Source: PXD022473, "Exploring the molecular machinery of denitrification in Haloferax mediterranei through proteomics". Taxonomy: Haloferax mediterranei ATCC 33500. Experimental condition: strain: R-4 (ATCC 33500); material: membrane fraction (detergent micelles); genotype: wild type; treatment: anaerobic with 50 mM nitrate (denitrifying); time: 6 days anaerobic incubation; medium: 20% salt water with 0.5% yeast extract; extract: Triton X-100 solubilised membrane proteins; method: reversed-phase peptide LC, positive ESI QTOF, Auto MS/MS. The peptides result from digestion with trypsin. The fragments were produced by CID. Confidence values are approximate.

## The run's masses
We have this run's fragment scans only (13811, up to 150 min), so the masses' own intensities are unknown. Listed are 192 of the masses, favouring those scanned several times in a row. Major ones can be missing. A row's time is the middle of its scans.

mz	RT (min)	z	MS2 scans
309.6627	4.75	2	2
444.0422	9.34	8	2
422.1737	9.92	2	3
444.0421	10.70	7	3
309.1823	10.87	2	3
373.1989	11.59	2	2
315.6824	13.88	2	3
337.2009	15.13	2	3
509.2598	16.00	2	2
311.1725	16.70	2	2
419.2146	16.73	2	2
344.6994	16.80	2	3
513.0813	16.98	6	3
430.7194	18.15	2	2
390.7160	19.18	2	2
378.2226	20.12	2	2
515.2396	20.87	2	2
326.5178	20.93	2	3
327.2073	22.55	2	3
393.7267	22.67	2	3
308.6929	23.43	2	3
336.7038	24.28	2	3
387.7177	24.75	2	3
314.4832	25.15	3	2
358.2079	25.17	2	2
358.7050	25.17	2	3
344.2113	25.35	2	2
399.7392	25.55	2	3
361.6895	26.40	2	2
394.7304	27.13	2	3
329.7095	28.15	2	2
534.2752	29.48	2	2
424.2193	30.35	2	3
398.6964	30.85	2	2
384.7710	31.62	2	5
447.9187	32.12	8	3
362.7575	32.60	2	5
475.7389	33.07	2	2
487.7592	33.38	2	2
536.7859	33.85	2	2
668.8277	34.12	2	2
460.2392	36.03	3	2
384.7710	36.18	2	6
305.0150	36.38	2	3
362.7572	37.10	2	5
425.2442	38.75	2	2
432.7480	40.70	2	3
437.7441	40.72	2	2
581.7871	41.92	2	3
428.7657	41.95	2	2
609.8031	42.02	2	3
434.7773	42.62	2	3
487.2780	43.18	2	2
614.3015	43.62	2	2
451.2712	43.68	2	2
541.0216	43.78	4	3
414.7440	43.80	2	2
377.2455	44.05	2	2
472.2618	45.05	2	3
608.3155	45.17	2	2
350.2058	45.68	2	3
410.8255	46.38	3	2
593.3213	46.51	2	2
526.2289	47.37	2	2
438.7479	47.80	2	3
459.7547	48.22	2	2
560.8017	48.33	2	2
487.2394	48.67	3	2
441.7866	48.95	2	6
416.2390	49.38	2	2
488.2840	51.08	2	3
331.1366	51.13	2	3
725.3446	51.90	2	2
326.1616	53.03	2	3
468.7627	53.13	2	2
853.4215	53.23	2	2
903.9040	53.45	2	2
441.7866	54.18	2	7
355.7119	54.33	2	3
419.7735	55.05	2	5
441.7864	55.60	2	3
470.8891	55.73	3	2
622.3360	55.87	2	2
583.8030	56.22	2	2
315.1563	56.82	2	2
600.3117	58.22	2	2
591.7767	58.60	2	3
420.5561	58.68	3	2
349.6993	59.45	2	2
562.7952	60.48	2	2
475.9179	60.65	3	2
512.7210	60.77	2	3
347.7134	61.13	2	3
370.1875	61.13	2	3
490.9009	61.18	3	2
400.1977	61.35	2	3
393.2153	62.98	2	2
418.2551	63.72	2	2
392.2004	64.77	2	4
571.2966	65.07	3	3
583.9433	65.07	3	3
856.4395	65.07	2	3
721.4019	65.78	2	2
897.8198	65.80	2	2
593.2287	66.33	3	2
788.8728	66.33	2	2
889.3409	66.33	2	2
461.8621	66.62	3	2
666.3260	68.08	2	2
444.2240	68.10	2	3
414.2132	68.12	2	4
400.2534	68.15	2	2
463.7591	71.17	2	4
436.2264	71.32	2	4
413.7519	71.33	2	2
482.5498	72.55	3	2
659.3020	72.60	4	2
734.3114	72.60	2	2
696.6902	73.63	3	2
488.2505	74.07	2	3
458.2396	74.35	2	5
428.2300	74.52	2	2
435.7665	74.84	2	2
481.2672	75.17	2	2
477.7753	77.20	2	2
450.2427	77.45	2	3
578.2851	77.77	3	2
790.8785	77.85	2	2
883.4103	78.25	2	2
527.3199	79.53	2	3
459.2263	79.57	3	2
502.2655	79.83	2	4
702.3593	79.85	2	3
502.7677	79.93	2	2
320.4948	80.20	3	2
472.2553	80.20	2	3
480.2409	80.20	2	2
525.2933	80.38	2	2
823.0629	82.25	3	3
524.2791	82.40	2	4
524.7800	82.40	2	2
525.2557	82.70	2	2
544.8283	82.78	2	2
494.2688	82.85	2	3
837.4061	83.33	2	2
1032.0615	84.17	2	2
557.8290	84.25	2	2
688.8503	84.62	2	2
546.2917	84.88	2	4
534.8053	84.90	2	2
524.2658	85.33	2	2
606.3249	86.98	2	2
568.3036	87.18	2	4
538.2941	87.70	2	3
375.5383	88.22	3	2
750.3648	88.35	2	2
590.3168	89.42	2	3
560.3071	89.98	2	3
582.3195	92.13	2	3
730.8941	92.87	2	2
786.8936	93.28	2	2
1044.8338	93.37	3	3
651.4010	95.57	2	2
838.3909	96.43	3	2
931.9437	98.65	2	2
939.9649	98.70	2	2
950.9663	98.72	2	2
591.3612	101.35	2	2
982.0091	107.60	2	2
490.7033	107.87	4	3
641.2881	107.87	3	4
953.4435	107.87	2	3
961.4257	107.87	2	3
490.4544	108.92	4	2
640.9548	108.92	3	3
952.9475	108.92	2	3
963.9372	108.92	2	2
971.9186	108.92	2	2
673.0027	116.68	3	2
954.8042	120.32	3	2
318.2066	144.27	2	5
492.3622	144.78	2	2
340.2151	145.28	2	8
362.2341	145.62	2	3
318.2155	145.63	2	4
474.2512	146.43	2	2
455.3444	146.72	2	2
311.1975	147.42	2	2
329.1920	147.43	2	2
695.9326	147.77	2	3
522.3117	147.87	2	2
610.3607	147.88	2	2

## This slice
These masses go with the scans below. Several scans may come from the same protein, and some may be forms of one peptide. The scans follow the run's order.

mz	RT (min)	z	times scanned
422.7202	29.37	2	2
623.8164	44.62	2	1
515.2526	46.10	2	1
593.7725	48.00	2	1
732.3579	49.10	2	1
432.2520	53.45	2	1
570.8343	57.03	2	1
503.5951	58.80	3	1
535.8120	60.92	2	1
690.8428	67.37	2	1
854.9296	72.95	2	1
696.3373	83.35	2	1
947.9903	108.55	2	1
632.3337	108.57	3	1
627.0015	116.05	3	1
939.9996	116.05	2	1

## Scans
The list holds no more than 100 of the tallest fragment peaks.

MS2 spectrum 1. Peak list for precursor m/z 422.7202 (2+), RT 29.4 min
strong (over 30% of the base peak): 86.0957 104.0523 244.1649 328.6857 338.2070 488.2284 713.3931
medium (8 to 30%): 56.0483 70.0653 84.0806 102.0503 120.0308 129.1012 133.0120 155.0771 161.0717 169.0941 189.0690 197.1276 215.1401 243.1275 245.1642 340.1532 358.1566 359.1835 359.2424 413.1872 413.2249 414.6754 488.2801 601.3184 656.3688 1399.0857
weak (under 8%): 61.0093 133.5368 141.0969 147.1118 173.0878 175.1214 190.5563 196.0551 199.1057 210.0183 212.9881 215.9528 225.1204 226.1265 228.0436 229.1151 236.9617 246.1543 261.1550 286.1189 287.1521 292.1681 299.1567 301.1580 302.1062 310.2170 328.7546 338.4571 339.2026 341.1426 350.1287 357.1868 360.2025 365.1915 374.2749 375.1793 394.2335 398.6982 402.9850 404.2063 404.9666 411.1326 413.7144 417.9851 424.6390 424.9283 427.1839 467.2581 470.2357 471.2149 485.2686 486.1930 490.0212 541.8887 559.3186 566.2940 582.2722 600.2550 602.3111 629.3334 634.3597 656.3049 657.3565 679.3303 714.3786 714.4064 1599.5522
Peak annotations:
P immonium: 70.0653
L/I immonium: 86.0957
M immonium: 104.0523
a2: 161.0717
y1: 175.1214
b2: 189.0690
y2: 246.1543
b3: 286.1189
y6^2: 328.6857
y3: 359.2424
parent-18^2: 413.7144
b5: 486.1930
y4: 488.2801
y5: 559.3186
y6: 656.3688
y7: 713.3931
Assignment: MGPAEIAR, 0.99

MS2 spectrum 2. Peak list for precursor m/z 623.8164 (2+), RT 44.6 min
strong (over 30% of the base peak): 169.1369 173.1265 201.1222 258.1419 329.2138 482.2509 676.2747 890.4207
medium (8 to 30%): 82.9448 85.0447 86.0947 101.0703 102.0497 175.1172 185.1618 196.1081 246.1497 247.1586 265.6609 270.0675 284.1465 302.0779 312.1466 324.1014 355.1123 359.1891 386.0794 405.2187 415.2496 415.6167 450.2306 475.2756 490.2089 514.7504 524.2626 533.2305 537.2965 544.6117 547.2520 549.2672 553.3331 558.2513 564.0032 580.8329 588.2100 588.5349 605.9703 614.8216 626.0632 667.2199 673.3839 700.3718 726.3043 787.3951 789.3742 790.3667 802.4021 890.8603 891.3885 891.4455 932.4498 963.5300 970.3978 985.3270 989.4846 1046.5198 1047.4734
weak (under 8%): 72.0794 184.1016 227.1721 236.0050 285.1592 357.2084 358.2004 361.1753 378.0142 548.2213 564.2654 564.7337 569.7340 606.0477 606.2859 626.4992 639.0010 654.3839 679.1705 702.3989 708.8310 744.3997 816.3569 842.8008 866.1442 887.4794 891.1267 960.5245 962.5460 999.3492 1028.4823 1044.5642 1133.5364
Peak annotations:
V immonium: 72.0794
L/I immonium: 86.0947
a2: 173.1265
y1: 175.1172
b2: 201.1222
b3: 258.1419
a4: 329.2138
b4: 357.2084
y3: 361.1753
y10-18^2: 514.7504
y5: 547.2520
b6-18: 553.3331
parent-18^2: 614.8216
y6: 676.2747
b7: 700.3718
y7: 789.3742
y8: 890.4207
y9: 989.4846
y10-18: 1028.4823
y10: 1046.5198
Assignment: SLGVTIEGEDAR, 0.99

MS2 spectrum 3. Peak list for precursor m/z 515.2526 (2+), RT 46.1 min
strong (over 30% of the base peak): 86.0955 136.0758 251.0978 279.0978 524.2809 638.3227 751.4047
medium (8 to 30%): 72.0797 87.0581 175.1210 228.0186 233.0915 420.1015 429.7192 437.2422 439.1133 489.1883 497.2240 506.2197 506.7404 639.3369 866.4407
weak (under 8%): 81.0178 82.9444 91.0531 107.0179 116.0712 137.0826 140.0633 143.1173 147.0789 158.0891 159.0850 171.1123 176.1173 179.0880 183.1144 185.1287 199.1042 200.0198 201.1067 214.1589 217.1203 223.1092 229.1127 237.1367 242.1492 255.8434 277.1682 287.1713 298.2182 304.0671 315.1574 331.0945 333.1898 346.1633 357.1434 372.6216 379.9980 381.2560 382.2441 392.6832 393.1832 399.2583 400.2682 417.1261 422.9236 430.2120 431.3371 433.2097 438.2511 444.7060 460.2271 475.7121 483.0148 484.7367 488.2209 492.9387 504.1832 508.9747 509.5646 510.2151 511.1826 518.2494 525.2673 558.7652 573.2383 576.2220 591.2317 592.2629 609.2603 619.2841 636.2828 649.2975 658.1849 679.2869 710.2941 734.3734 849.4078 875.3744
Peak annotations:
V immonium: 72.0797
L/I immonium: 86.0955
Y immonium: 136.0758
y1: 175.1210
a2: 251.0978
b2: 279.0978
y3: 437.2422
b4-18: 488.2209
b4-17: 489.1883
b4: 506.2197
parent-17^2: 506.7404
y4: 524.2809
b5-17: 576.2220
y5: 638.3227
y6-17: 734.3734
y6: 751.4047
y7-17: 849.4078
y7: 866.4407
Assignment: YDLNSYVR, 0.99

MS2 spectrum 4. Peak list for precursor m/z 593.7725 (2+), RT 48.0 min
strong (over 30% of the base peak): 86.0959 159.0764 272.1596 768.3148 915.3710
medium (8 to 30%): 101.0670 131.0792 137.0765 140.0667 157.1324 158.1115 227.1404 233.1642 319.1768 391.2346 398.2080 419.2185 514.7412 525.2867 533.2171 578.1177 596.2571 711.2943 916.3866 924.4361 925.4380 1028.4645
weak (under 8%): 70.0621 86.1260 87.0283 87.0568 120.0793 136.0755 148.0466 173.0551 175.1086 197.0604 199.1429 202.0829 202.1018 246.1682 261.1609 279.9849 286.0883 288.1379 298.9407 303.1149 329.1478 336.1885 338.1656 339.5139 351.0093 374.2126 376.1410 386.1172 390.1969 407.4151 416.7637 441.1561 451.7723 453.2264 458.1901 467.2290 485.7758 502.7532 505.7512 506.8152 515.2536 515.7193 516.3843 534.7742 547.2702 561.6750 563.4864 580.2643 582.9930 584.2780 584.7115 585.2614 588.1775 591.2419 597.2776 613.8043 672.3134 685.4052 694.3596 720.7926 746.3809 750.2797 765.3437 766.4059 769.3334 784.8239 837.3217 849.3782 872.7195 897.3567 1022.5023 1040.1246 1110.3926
Peak annotations:
L/I immonium: 86.0959
F immonium: 120.0793
a2: 131.0792
Y immonium: 136.0755
b2: 159.0764
internal GD: 173.0551
internal LF-28: 233.1642
internal LF: 261.1609
b3: 272.1596
y6-17^2: 376.1410
y7^2: 458.1901
y3: 467.2290
y8^2: 514.7412
parent-17^2: 585.2614
y4: 596.2571
y5: 711.2943
y6: 768.3148
b8: 849.3782
y7-18: 897.3567
y7: 915.3710
y8: 1028.4645
Assignment: SALFGDEEYR, 0.99

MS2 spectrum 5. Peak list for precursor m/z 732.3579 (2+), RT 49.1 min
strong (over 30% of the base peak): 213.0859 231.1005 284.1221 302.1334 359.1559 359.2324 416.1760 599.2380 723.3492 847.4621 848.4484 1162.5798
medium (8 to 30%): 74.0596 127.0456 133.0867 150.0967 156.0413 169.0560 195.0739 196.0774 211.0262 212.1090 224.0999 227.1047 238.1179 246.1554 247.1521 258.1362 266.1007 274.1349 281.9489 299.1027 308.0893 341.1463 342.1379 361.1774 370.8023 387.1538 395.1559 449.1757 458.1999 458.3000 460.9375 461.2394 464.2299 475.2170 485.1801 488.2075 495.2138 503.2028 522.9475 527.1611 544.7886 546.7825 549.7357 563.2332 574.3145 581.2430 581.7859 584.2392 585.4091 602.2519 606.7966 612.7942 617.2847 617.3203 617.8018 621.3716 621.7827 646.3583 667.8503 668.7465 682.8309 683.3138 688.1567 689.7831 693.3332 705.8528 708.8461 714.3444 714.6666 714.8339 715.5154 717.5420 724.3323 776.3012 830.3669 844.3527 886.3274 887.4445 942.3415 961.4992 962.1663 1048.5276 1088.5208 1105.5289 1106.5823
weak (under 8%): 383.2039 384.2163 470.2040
Peak annotations:
T immonium: 74.0596
b2-18: 213.0859
b2: 231.1005
y2: 246.1554
a3: 274.1349
b3-18: 284.1221
b3: 302.1334
b4-18: 341.1463
b4: 359.1559
b5: 416.1760
y4: 458.3000
b6: 503.2028
y11^2: 581.7859
b7-18: 599.2380
y12^2: 617.3203
y5: 621.3716
y13^2: 667.8503
parent-18^2: 723.3492
y7: 847.4621
y8: 961.4992
y9: 1048.5276
y10-17: 1088.5208
y11: 1162.5798
Assignment: (ac)-STAGGSNPEYVIAR, 0.99

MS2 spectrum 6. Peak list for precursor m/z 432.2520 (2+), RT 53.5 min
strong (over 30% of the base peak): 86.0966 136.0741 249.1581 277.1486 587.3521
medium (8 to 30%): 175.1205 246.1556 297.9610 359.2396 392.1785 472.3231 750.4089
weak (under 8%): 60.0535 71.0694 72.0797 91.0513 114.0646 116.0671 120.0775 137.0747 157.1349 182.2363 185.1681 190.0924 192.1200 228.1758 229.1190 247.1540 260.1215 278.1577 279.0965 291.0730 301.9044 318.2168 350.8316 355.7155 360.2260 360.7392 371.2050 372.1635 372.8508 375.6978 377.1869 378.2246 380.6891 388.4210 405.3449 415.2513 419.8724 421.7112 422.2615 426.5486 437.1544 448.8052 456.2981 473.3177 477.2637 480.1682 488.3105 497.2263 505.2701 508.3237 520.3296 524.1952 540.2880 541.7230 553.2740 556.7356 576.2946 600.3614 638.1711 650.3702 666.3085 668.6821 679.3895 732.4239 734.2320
Peak annotations:
L/I immonium: 86.0966
Y immonium: 136.0741
y1: 175.1205
internal DL: 229.1190
y2: 246.1556
a2: 249.1581
internal YD: 279.0965
y3: 359.2396
b3: 392.1785
y4: 472.3231
b4: 505.2701
y5: 587.3521
y6: 750.4089
Assignment: LYDLIAR, 0.99

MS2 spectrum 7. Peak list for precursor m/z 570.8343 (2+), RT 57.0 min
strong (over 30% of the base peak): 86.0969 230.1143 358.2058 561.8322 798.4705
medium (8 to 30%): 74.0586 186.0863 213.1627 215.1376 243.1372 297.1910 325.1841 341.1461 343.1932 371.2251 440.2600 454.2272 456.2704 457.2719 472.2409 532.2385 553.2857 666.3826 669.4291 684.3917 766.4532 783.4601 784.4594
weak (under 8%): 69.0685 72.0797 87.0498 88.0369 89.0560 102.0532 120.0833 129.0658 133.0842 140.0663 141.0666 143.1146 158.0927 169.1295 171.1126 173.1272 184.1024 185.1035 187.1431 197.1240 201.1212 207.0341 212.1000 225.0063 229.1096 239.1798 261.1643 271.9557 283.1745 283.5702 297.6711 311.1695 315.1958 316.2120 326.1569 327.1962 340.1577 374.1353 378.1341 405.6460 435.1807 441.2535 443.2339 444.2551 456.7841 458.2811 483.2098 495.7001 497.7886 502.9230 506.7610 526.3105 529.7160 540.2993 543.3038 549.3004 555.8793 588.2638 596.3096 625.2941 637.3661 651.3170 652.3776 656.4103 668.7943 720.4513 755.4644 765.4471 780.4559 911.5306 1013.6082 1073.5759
Peak annotations:
V immonium: 72.0797
T immonium: 74.0586
L/I immonium: 86.0969
b2: 129.0658
internal TI-28: 187.1431
b3-18: 212.1000
internal TI: 215.1376
b3: 230.1143
internal VPGG: 311.1695
b4-18: 325.1841
b4: 343.1932
y4: 358.2058
b5-18: 454.2272
y5: 457.2719
b5: 472.2409
y11-18^2: 526.3105
parent-18^2: 561.8322
b7-18: 666.3826
y7: 669.4291
b7: 684.3917
a8: 755.4644
b8-18: 765.4471
y8-18: 780.4559
b8: 783.4601
y8: 798.4705
Assignment: AGTIEVLVPGGK, 0.99

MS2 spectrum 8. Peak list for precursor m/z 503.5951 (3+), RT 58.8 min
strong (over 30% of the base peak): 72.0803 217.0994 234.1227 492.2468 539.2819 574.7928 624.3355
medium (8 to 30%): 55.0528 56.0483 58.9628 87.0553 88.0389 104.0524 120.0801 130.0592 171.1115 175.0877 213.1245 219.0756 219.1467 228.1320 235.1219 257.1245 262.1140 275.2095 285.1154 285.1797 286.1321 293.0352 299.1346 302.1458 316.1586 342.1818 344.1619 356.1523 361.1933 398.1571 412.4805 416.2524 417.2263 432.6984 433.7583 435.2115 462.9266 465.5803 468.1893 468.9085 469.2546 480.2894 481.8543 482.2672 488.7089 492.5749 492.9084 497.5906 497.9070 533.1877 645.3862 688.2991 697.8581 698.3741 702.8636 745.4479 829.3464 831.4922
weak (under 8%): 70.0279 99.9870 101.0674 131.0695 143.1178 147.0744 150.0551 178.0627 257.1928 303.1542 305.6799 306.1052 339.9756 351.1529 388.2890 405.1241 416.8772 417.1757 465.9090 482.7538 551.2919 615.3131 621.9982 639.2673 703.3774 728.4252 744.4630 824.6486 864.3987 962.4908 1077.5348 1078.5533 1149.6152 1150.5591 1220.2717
Peak annotations:
V immonium: 72.0803
a1: 87.0553
D immonium: 88.0389
M immonium: 104.0524
F immonium: 120.0801
internal VA-28: 143.1178
internal VA: 171.1115
a2: 234.1227
b2: 262.1140
y2: 275.2095
b3-17: 344.1619
b3: 361.1933
y3: 388.2890
y7^2: 416.2524
y12^3: 465.5803
parent-18^3: 497.5906
y9^2: 539.2819
y10^2: 574.7928
y11^2: 624.3355
y5: 645.3862
y12^2: 697.8581
y6: 744.4630
y7: 831.4922
b8: 864.3987
Assignment: NFVADMSVEQLKK, 0.99

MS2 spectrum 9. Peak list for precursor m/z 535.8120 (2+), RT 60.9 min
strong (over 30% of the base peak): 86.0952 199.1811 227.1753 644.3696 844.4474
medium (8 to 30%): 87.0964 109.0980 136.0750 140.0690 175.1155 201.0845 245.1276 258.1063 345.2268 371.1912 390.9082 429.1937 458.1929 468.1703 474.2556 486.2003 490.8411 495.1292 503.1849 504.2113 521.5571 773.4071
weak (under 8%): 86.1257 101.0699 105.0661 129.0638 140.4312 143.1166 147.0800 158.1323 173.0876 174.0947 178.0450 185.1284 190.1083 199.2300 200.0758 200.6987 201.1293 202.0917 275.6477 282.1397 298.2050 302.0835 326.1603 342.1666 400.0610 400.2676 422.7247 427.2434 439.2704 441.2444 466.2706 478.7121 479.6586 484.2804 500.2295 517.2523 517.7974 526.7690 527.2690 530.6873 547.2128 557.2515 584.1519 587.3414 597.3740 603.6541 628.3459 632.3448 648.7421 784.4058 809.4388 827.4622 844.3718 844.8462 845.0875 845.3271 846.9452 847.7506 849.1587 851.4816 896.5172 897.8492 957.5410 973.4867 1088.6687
Peak annotations:
L/I immonium: 86.0952
y1: 175.1155
internal LA: 185.1284
a2: 199.1811
internal AE: 201.0845
b2: 227.1753
internal AEG: 258.1063
y3: 345.2268
internal LAEG: 371.1912
y8^2: 422.7247
internal EGIE: 429.1937
b5-18: 466.2706
b5: 484.2804
y5: 587.3414
y6: 644.3696
y7: 773.4071
y8: 844.4474
b9: 896.5172
y9: 957.5410
Assignment: LLAEGIEGLR, 0.99

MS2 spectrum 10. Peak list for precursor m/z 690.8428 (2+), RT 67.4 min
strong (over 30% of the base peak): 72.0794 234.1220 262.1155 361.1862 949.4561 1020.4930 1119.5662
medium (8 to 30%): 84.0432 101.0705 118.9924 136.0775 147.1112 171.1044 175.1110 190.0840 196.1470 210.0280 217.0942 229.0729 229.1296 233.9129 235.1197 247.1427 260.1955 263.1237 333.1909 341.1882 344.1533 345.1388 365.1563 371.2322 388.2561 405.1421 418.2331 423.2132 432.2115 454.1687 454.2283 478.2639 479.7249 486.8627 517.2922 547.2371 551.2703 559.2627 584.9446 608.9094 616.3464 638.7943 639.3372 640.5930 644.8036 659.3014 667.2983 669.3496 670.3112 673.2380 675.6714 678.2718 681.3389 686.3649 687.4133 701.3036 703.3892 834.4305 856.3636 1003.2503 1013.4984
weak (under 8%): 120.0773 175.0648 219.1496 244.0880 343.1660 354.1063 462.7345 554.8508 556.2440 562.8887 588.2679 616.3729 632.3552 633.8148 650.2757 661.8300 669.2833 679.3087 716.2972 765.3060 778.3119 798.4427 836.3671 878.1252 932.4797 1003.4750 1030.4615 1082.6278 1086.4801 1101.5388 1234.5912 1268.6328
Compared with scan 8, the neutral mass is about 128.09 Da lighter. Recurring here: scan 8's b2 and b3. Moved by the same mass: scan 8's y2 to 147.1112 (y1 here), y3 to 260.1955 (y2 here), y5 to 517.2922 (y4 here), y6 to 616.3729 (y5 here), y7 to 703.3892 (y6 here).
Peak annotations:
V immonium: 72.0794
E-18 immonium: 84.0432
Q immonium: 101.0705
F immonium: 120.0773
y1: 147.1112
a2: 234.1220
internal FV: 247.1427
y2: 260.1955
b2: 262.1155
a3: 333.1909
b3-17: 344.1533
b3: 361.1862
y3-17: 371.2322
y3: 388.2561
internal ADMS: 405.1421
b4: 432.2115
y4: 517.2922
b5: 547.2371
y10-18^2: 551.2703
y5: 616.3729
y11^2: 633.8148
b6: 678.2718
y6-17: 686.3649
y6: 703.3892
b7: 765.3060
y7: 834.4305
y8: 949.4561
y9-17: 1003.4750
y9: 1020.4930
y10-18: 1101.5388
y10: 1119.5662
b11: 1234.5912
Assignment: NFVADMSVEQLK, 0.99

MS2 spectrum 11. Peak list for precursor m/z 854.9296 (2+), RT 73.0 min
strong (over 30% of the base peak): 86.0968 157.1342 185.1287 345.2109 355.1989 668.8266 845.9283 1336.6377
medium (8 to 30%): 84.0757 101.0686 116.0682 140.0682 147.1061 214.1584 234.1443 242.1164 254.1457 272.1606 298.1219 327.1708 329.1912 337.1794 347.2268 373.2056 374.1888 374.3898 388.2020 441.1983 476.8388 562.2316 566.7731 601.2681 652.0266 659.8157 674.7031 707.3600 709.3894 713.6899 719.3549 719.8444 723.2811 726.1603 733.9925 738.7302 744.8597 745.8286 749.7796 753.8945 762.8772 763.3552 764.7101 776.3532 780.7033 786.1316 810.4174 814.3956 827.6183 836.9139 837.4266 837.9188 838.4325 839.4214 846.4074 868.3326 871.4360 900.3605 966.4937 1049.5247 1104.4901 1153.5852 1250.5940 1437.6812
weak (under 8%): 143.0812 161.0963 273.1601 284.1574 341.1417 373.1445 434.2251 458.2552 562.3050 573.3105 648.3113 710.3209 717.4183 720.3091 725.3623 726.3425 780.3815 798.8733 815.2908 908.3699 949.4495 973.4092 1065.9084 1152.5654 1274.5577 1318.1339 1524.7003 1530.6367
Peak annotations:
L/I immonium: 86.0968
a2: 157.1342
b2: 185.1287
y2: 234.1443
b3-18: 254.1457
b3: 272.1606
a4: 345.2109
y3: 347.2268
b4-18: 355.1989
b4: 373.2056
y4-17: 458.2552
y11-18^2: 659.8157
y11^2: 668.8266
y6: 709.3894
y12^2: 719.3549
b7-18: 725.3623
y13^2: 762.8772
y7: 838.4325
parent-18^2: 845.9283
parent-17^2: 846.4074
b8: 871.4360
y8-17: 949.4495
y8: 966.4937
y9: 1152.5654
y11: 1336.6377
y12: 1437.6812
Assignment: LASTPSWQEFSQISK, 0.99

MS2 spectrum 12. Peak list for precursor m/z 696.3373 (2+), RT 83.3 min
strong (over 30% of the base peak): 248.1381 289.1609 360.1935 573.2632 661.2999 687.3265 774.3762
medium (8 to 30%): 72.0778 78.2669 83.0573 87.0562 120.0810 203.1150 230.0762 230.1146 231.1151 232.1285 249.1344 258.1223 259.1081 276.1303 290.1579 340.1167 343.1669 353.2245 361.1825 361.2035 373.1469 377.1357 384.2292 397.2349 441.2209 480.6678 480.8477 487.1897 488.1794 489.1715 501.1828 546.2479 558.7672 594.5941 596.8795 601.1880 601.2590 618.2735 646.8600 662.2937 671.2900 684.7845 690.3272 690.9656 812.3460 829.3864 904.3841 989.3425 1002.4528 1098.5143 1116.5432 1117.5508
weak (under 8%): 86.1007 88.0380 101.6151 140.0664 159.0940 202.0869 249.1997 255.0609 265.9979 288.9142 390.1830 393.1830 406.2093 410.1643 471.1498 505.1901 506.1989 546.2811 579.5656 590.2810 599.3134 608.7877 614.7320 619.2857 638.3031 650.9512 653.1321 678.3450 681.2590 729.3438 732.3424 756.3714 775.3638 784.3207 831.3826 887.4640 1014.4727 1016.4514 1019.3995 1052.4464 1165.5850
Peak annotations:
D immonium: 88.0380
F immonium: 120.0810
W immonium: 159.0940
internal ND: 230.0762
a2: 248.1381
b2-18: 258.1223
b2-17: 259.1081
b2: 276.1303
y3: 289.1609
y4-17: 343.1669
y4: 360.1935
b3-17: 373.1469
b3: 390.1830
b4-18: 487.1897
b4-17: 488.1794
b4: 505.1901
y5: 546.2811
y10^2: 558.7672
b5-17: 601.2590
b5: 618.2735
y6: 661.2999
parent-18^2: 687.3265
y7-18: 756.3714
y7: 774.3762
b7-17: 829.3864
y8: 887.4640
b8-18: 1014.4727
y10-18: 1098.5143
y10: 1116.5432
Assignment: QFNDILDWAGGR, 0.99

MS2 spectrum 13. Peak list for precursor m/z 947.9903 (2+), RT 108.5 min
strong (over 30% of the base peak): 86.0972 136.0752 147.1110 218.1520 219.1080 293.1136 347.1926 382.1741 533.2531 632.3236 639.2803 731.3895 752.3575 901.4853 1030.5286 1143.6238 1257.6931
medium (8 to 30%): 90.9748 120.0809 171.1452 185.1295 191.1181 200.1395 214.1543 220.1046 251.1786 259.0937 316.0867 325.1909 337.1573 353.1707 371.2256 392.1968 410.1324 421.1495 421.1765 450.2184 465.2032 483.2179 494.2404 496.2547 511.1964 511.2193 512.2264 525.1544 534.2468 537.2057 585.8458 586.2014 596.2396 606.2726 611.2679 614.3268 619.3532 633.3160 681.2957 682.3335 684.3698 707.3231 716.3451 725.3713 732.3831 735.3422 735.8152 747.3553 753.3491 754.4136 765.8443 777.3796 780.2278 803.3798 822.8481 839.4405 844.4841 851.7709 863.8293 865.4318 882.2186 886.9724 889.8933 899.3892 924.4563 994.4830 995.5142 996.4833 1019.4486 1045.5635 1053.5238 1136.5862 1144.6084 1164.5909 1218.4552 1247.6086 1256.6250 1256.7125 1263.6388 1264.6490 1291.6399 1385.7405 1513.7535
Peak annotations:
L/I immonium: 86.0972
F immonium: 120.0809
Y immonium: 136.0752
y1: 147.1110
a2: 191.1181
y2-18: 200.1395
y2: 218.1520
b2: 219.1080
internal YE: 293.1136
y3: 347.1926
b3: 382.1741
a4: 483.2179
b4: 511.2193
y5: 533.2531
y6: 632.3236
b5: 639.2803
y13-17^2: 684.3698
y7: 731.3895
b6-17: 735.3422
b6: 752.3575
y8: 844.4841
b7: 865.4318
y9: 901.4853
b8: 994.4830
y10: 1030.5286
a10: 1136.5862
y11: 1143.6238
b10: 1164.5909
y12: 1256.7125
b11: 1263.6388
Assignment: AFYEQLLEGLVVGEEAK, 0.99

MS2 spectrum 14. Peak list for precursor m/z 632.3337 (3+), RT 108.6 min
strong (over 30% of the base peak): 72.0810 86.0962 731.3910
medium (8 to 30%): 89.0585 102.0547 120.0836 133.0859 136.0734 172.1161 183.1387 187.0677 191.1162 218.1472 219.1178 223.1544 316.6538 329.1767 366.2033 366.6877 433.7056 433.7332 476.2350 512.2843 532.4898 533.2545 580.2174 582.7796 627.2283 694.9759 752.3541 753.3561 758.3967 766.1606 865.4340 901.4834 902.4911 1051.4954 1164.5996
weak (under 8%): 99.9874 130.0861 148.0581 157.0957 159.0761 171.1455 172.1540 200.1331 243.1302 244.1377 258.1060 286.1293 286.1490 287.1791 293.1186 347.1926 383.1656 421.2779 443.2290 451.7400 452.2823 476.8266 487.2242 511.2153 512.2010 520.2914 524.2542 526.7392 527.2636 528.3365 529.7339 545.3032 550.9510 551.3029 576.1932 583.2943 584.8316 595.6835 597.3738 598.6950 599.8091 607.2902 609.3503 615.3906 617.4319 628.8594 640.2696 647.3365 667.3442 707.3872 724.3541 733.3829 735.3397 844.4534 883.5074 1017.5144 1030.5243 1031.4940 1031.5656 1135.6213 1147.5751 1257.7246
The same neutral mass as scan 13, at another charge and at about the same time. Recurring here: scan 13's b7, b10, y2, y3, y5, y7, y9 and y10.
Peak annotations:
V immonium: 72.0810
L/I immonium: 86.0962
E immonium: 102.0547
F immonium: 120.0836
y1-17: 130.0861
Y immonium: 136.0734
internal VG: 157.0957
a2: 191.1162
y2: 218.1472
internal LE: 243.1302
internal EQ: 258.1060
y3-18: 329.1767
y3: 347.1926
y7^2: 366.2033
y4: 476.2350
b4: 511.2153
y5: 533.2545
y12^2: 628.8594
y7: 731.3910
b6-17: 735.3397
b6: 752.3541
b7: 865.4340
y9: 901.4834
y10: 1030.5243
b9: 1051.4954
b10-17: 1147.5751
b10: 1164.5996
Assignment: AFYEQLLEGLVVGEEAK, 0.90

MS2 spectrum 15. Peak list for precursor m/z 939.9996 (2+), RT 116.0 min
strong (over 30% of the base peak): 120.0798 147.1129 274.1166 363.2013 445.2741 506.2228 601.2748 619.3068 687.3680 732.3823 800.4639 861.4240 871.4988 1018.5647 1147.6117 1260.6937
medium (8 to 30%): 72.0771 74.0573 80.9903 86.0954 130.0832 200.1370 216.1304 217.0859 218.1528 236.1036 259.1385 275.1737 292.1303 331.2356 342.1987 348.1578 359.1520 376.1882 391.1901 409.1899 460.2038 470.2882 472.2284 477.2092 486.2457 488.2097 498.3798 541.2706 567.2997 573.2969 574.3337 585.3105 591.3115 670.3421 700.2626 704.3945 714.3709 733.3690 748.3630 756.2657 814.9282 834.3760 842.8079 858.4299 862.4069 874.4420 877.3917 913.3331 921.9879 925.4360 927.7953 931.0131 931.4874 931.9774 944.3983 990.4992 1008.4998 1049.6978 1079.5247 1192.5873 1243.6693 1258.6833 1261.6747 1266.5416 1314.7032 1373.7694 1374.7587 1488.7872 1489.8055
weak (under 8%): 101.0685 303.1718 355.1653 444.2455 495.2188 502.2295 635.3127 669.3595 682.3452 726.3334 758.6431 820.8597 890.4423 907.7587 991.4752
Peak annotations:
L/I immonium: 86.0954
F immonium: 120.0798
y1: 147.1129
y2-18: 200.1370
y2: 218.1528
b3-18: 274.1166
b3: 292.1303
y3: 331.2356
internal DLI: 342.1987
internal SGVD: 359.1520
a4: 363.2013
b4: 391.1901
y4: 445.2741
b5-18: 488.2097
b5: 506.2228
a6: 591.3115
b6: 619.3068
y6-17: 670.3421
y6: 687.3680
a7: 704.3945
b7-18: 714.3709
b7: 732.3823
y7: 800.4639
b8: 861.4240
y8: 871.4988
parent-18^2: 931.0131
parent-17^2: 931.4874
b9-18: 990.4992
b9: 1008.4998
y9: 1018.5647
b10: 1079.5247
y10: 1147.6117
y11-17: 1243.6693
y11: 1260.6937
y12: 1373.7694
y13: 1488.7872
Assignment: FSGVDLIEFALNQNLAK, 0.99

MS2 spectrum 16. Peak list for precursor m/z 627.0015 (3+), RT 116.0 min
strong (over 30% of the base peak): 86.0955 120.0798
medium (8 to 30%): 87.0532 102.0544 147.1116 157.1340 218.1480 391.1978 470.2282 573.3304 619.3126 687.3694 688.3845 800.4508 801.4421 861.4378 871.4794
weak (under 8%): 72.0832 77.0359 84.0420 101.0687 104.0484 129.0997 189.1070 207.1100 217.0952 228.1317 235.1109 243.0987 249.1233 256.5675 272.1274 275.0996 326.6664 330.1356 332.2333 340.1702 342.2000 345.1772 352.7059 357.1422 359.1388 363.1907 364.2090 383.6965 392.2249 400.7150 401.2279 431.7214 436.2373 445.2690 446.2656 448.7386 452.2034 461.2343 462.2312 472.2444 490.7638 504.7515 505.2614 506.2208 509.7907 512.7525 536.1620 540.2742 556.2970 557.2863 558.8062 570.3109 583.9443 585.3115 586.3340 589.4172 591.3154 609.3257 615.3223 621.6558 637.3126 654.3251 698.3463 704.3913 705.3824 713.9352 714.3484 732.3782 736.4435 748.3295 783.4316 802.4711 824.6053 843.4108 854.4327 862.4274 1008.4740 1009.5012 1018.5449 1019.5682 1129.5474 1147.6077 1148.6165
Same neutral mass as scan 15, at another charge and at about the same time. Recurring here: that scan's y1, y2, y4, y6, y7, y8, y9 and y10.
Peak annotations:
V immonium: 72.0832
L/I immonium: 86.0955
N immonium: 87.0532
Q immonium: 101.0687
E immonium: 102.0544
F immonium: 120.0798
y1-18: 129.0997
y1: 147.1116
a2: 207.1100
b2-18: 217.0952
y2: 218.1480
internal LN: 228.1317
b2: 235.1109
internal DLI: 342.2000
b4: 391.1978
y7-17^2: 392.2249
y4: 445.2690
internal IEFA: 461.2343
b5: 506.2208
y9^2: 509.7907
y5-17: 556.2970
y5: 573.3304
b6: 619.3126
y6: 687.3694
a7: 704.3913
b7: 732.3782
y7-17: 783.4316
y7: 800.4508
b8-18: 843.4108
b8: 861.4378
y8: 871.4794
y9: 1018.5449
y10: 1147.6077
y10+i: 1148.6165
Assignment: FSGVDLIEFALNQNLAK, 0.99

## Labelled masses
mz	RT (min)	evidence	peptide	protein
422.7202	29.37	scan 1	MGPAEIAR	atpC
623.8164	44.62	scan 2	SLGVTIEGEDAR	rplK
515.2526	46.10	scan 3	YDLNSYVR	secE
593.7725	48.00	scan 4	SALFGDEEYR	atpC
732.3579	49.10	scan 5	(ac)-STAGGSNPEYVIAR	atpC
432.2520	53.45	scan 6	LYDLIAR	atpC
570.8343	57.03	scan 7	AGTIEVLVPGGK	rplK
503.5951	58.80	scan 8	NFVADMSVEQLKK	rplK
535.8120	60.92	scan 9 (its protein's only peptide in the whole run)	LLAEGIEGLR	npdG (rests on one peptide)
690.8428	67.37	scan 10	NFVADMSVEQLK	rplK
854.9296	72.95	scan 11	LASTPSWQEFSQISK	secE
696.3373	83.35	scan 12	QFNDILDWAGGR	atpC
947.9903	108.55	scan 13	AFYEQLLEGLVVGEEAK	atpC
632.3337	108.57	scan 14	AFYEQLLEGLVVGEEAK	atpC
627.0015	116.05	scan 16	FSGVDLIEFALNQNLAK	atpC
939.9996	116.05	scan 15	FSGVDLIEFALNQNLAK	atpC

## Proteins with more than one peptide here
- Scans 1, 4, 5, 6, 12, 13, 14, 15 and 16: 7 peptides of A-type ATP synthase subunit C (atpC, I3R1C9). These scans cover residues 2-15, 21-30, 35-42, 60-95 and 184-200 of its 348 residues.
- Scans 2, 7, 8 and 10: 4 peptides of Large ribosomal subunit protein uL11 (rplK, I3R886). These scans cover residues 2-13, 91-103 and 130-141 of its 159 residues.
- Scans 3 and 11: 2 peptides of Protein translocase subunit SecE (secE, Q9V2S5). These scans cover residues 5-12 and 16-30 of its 57 residues.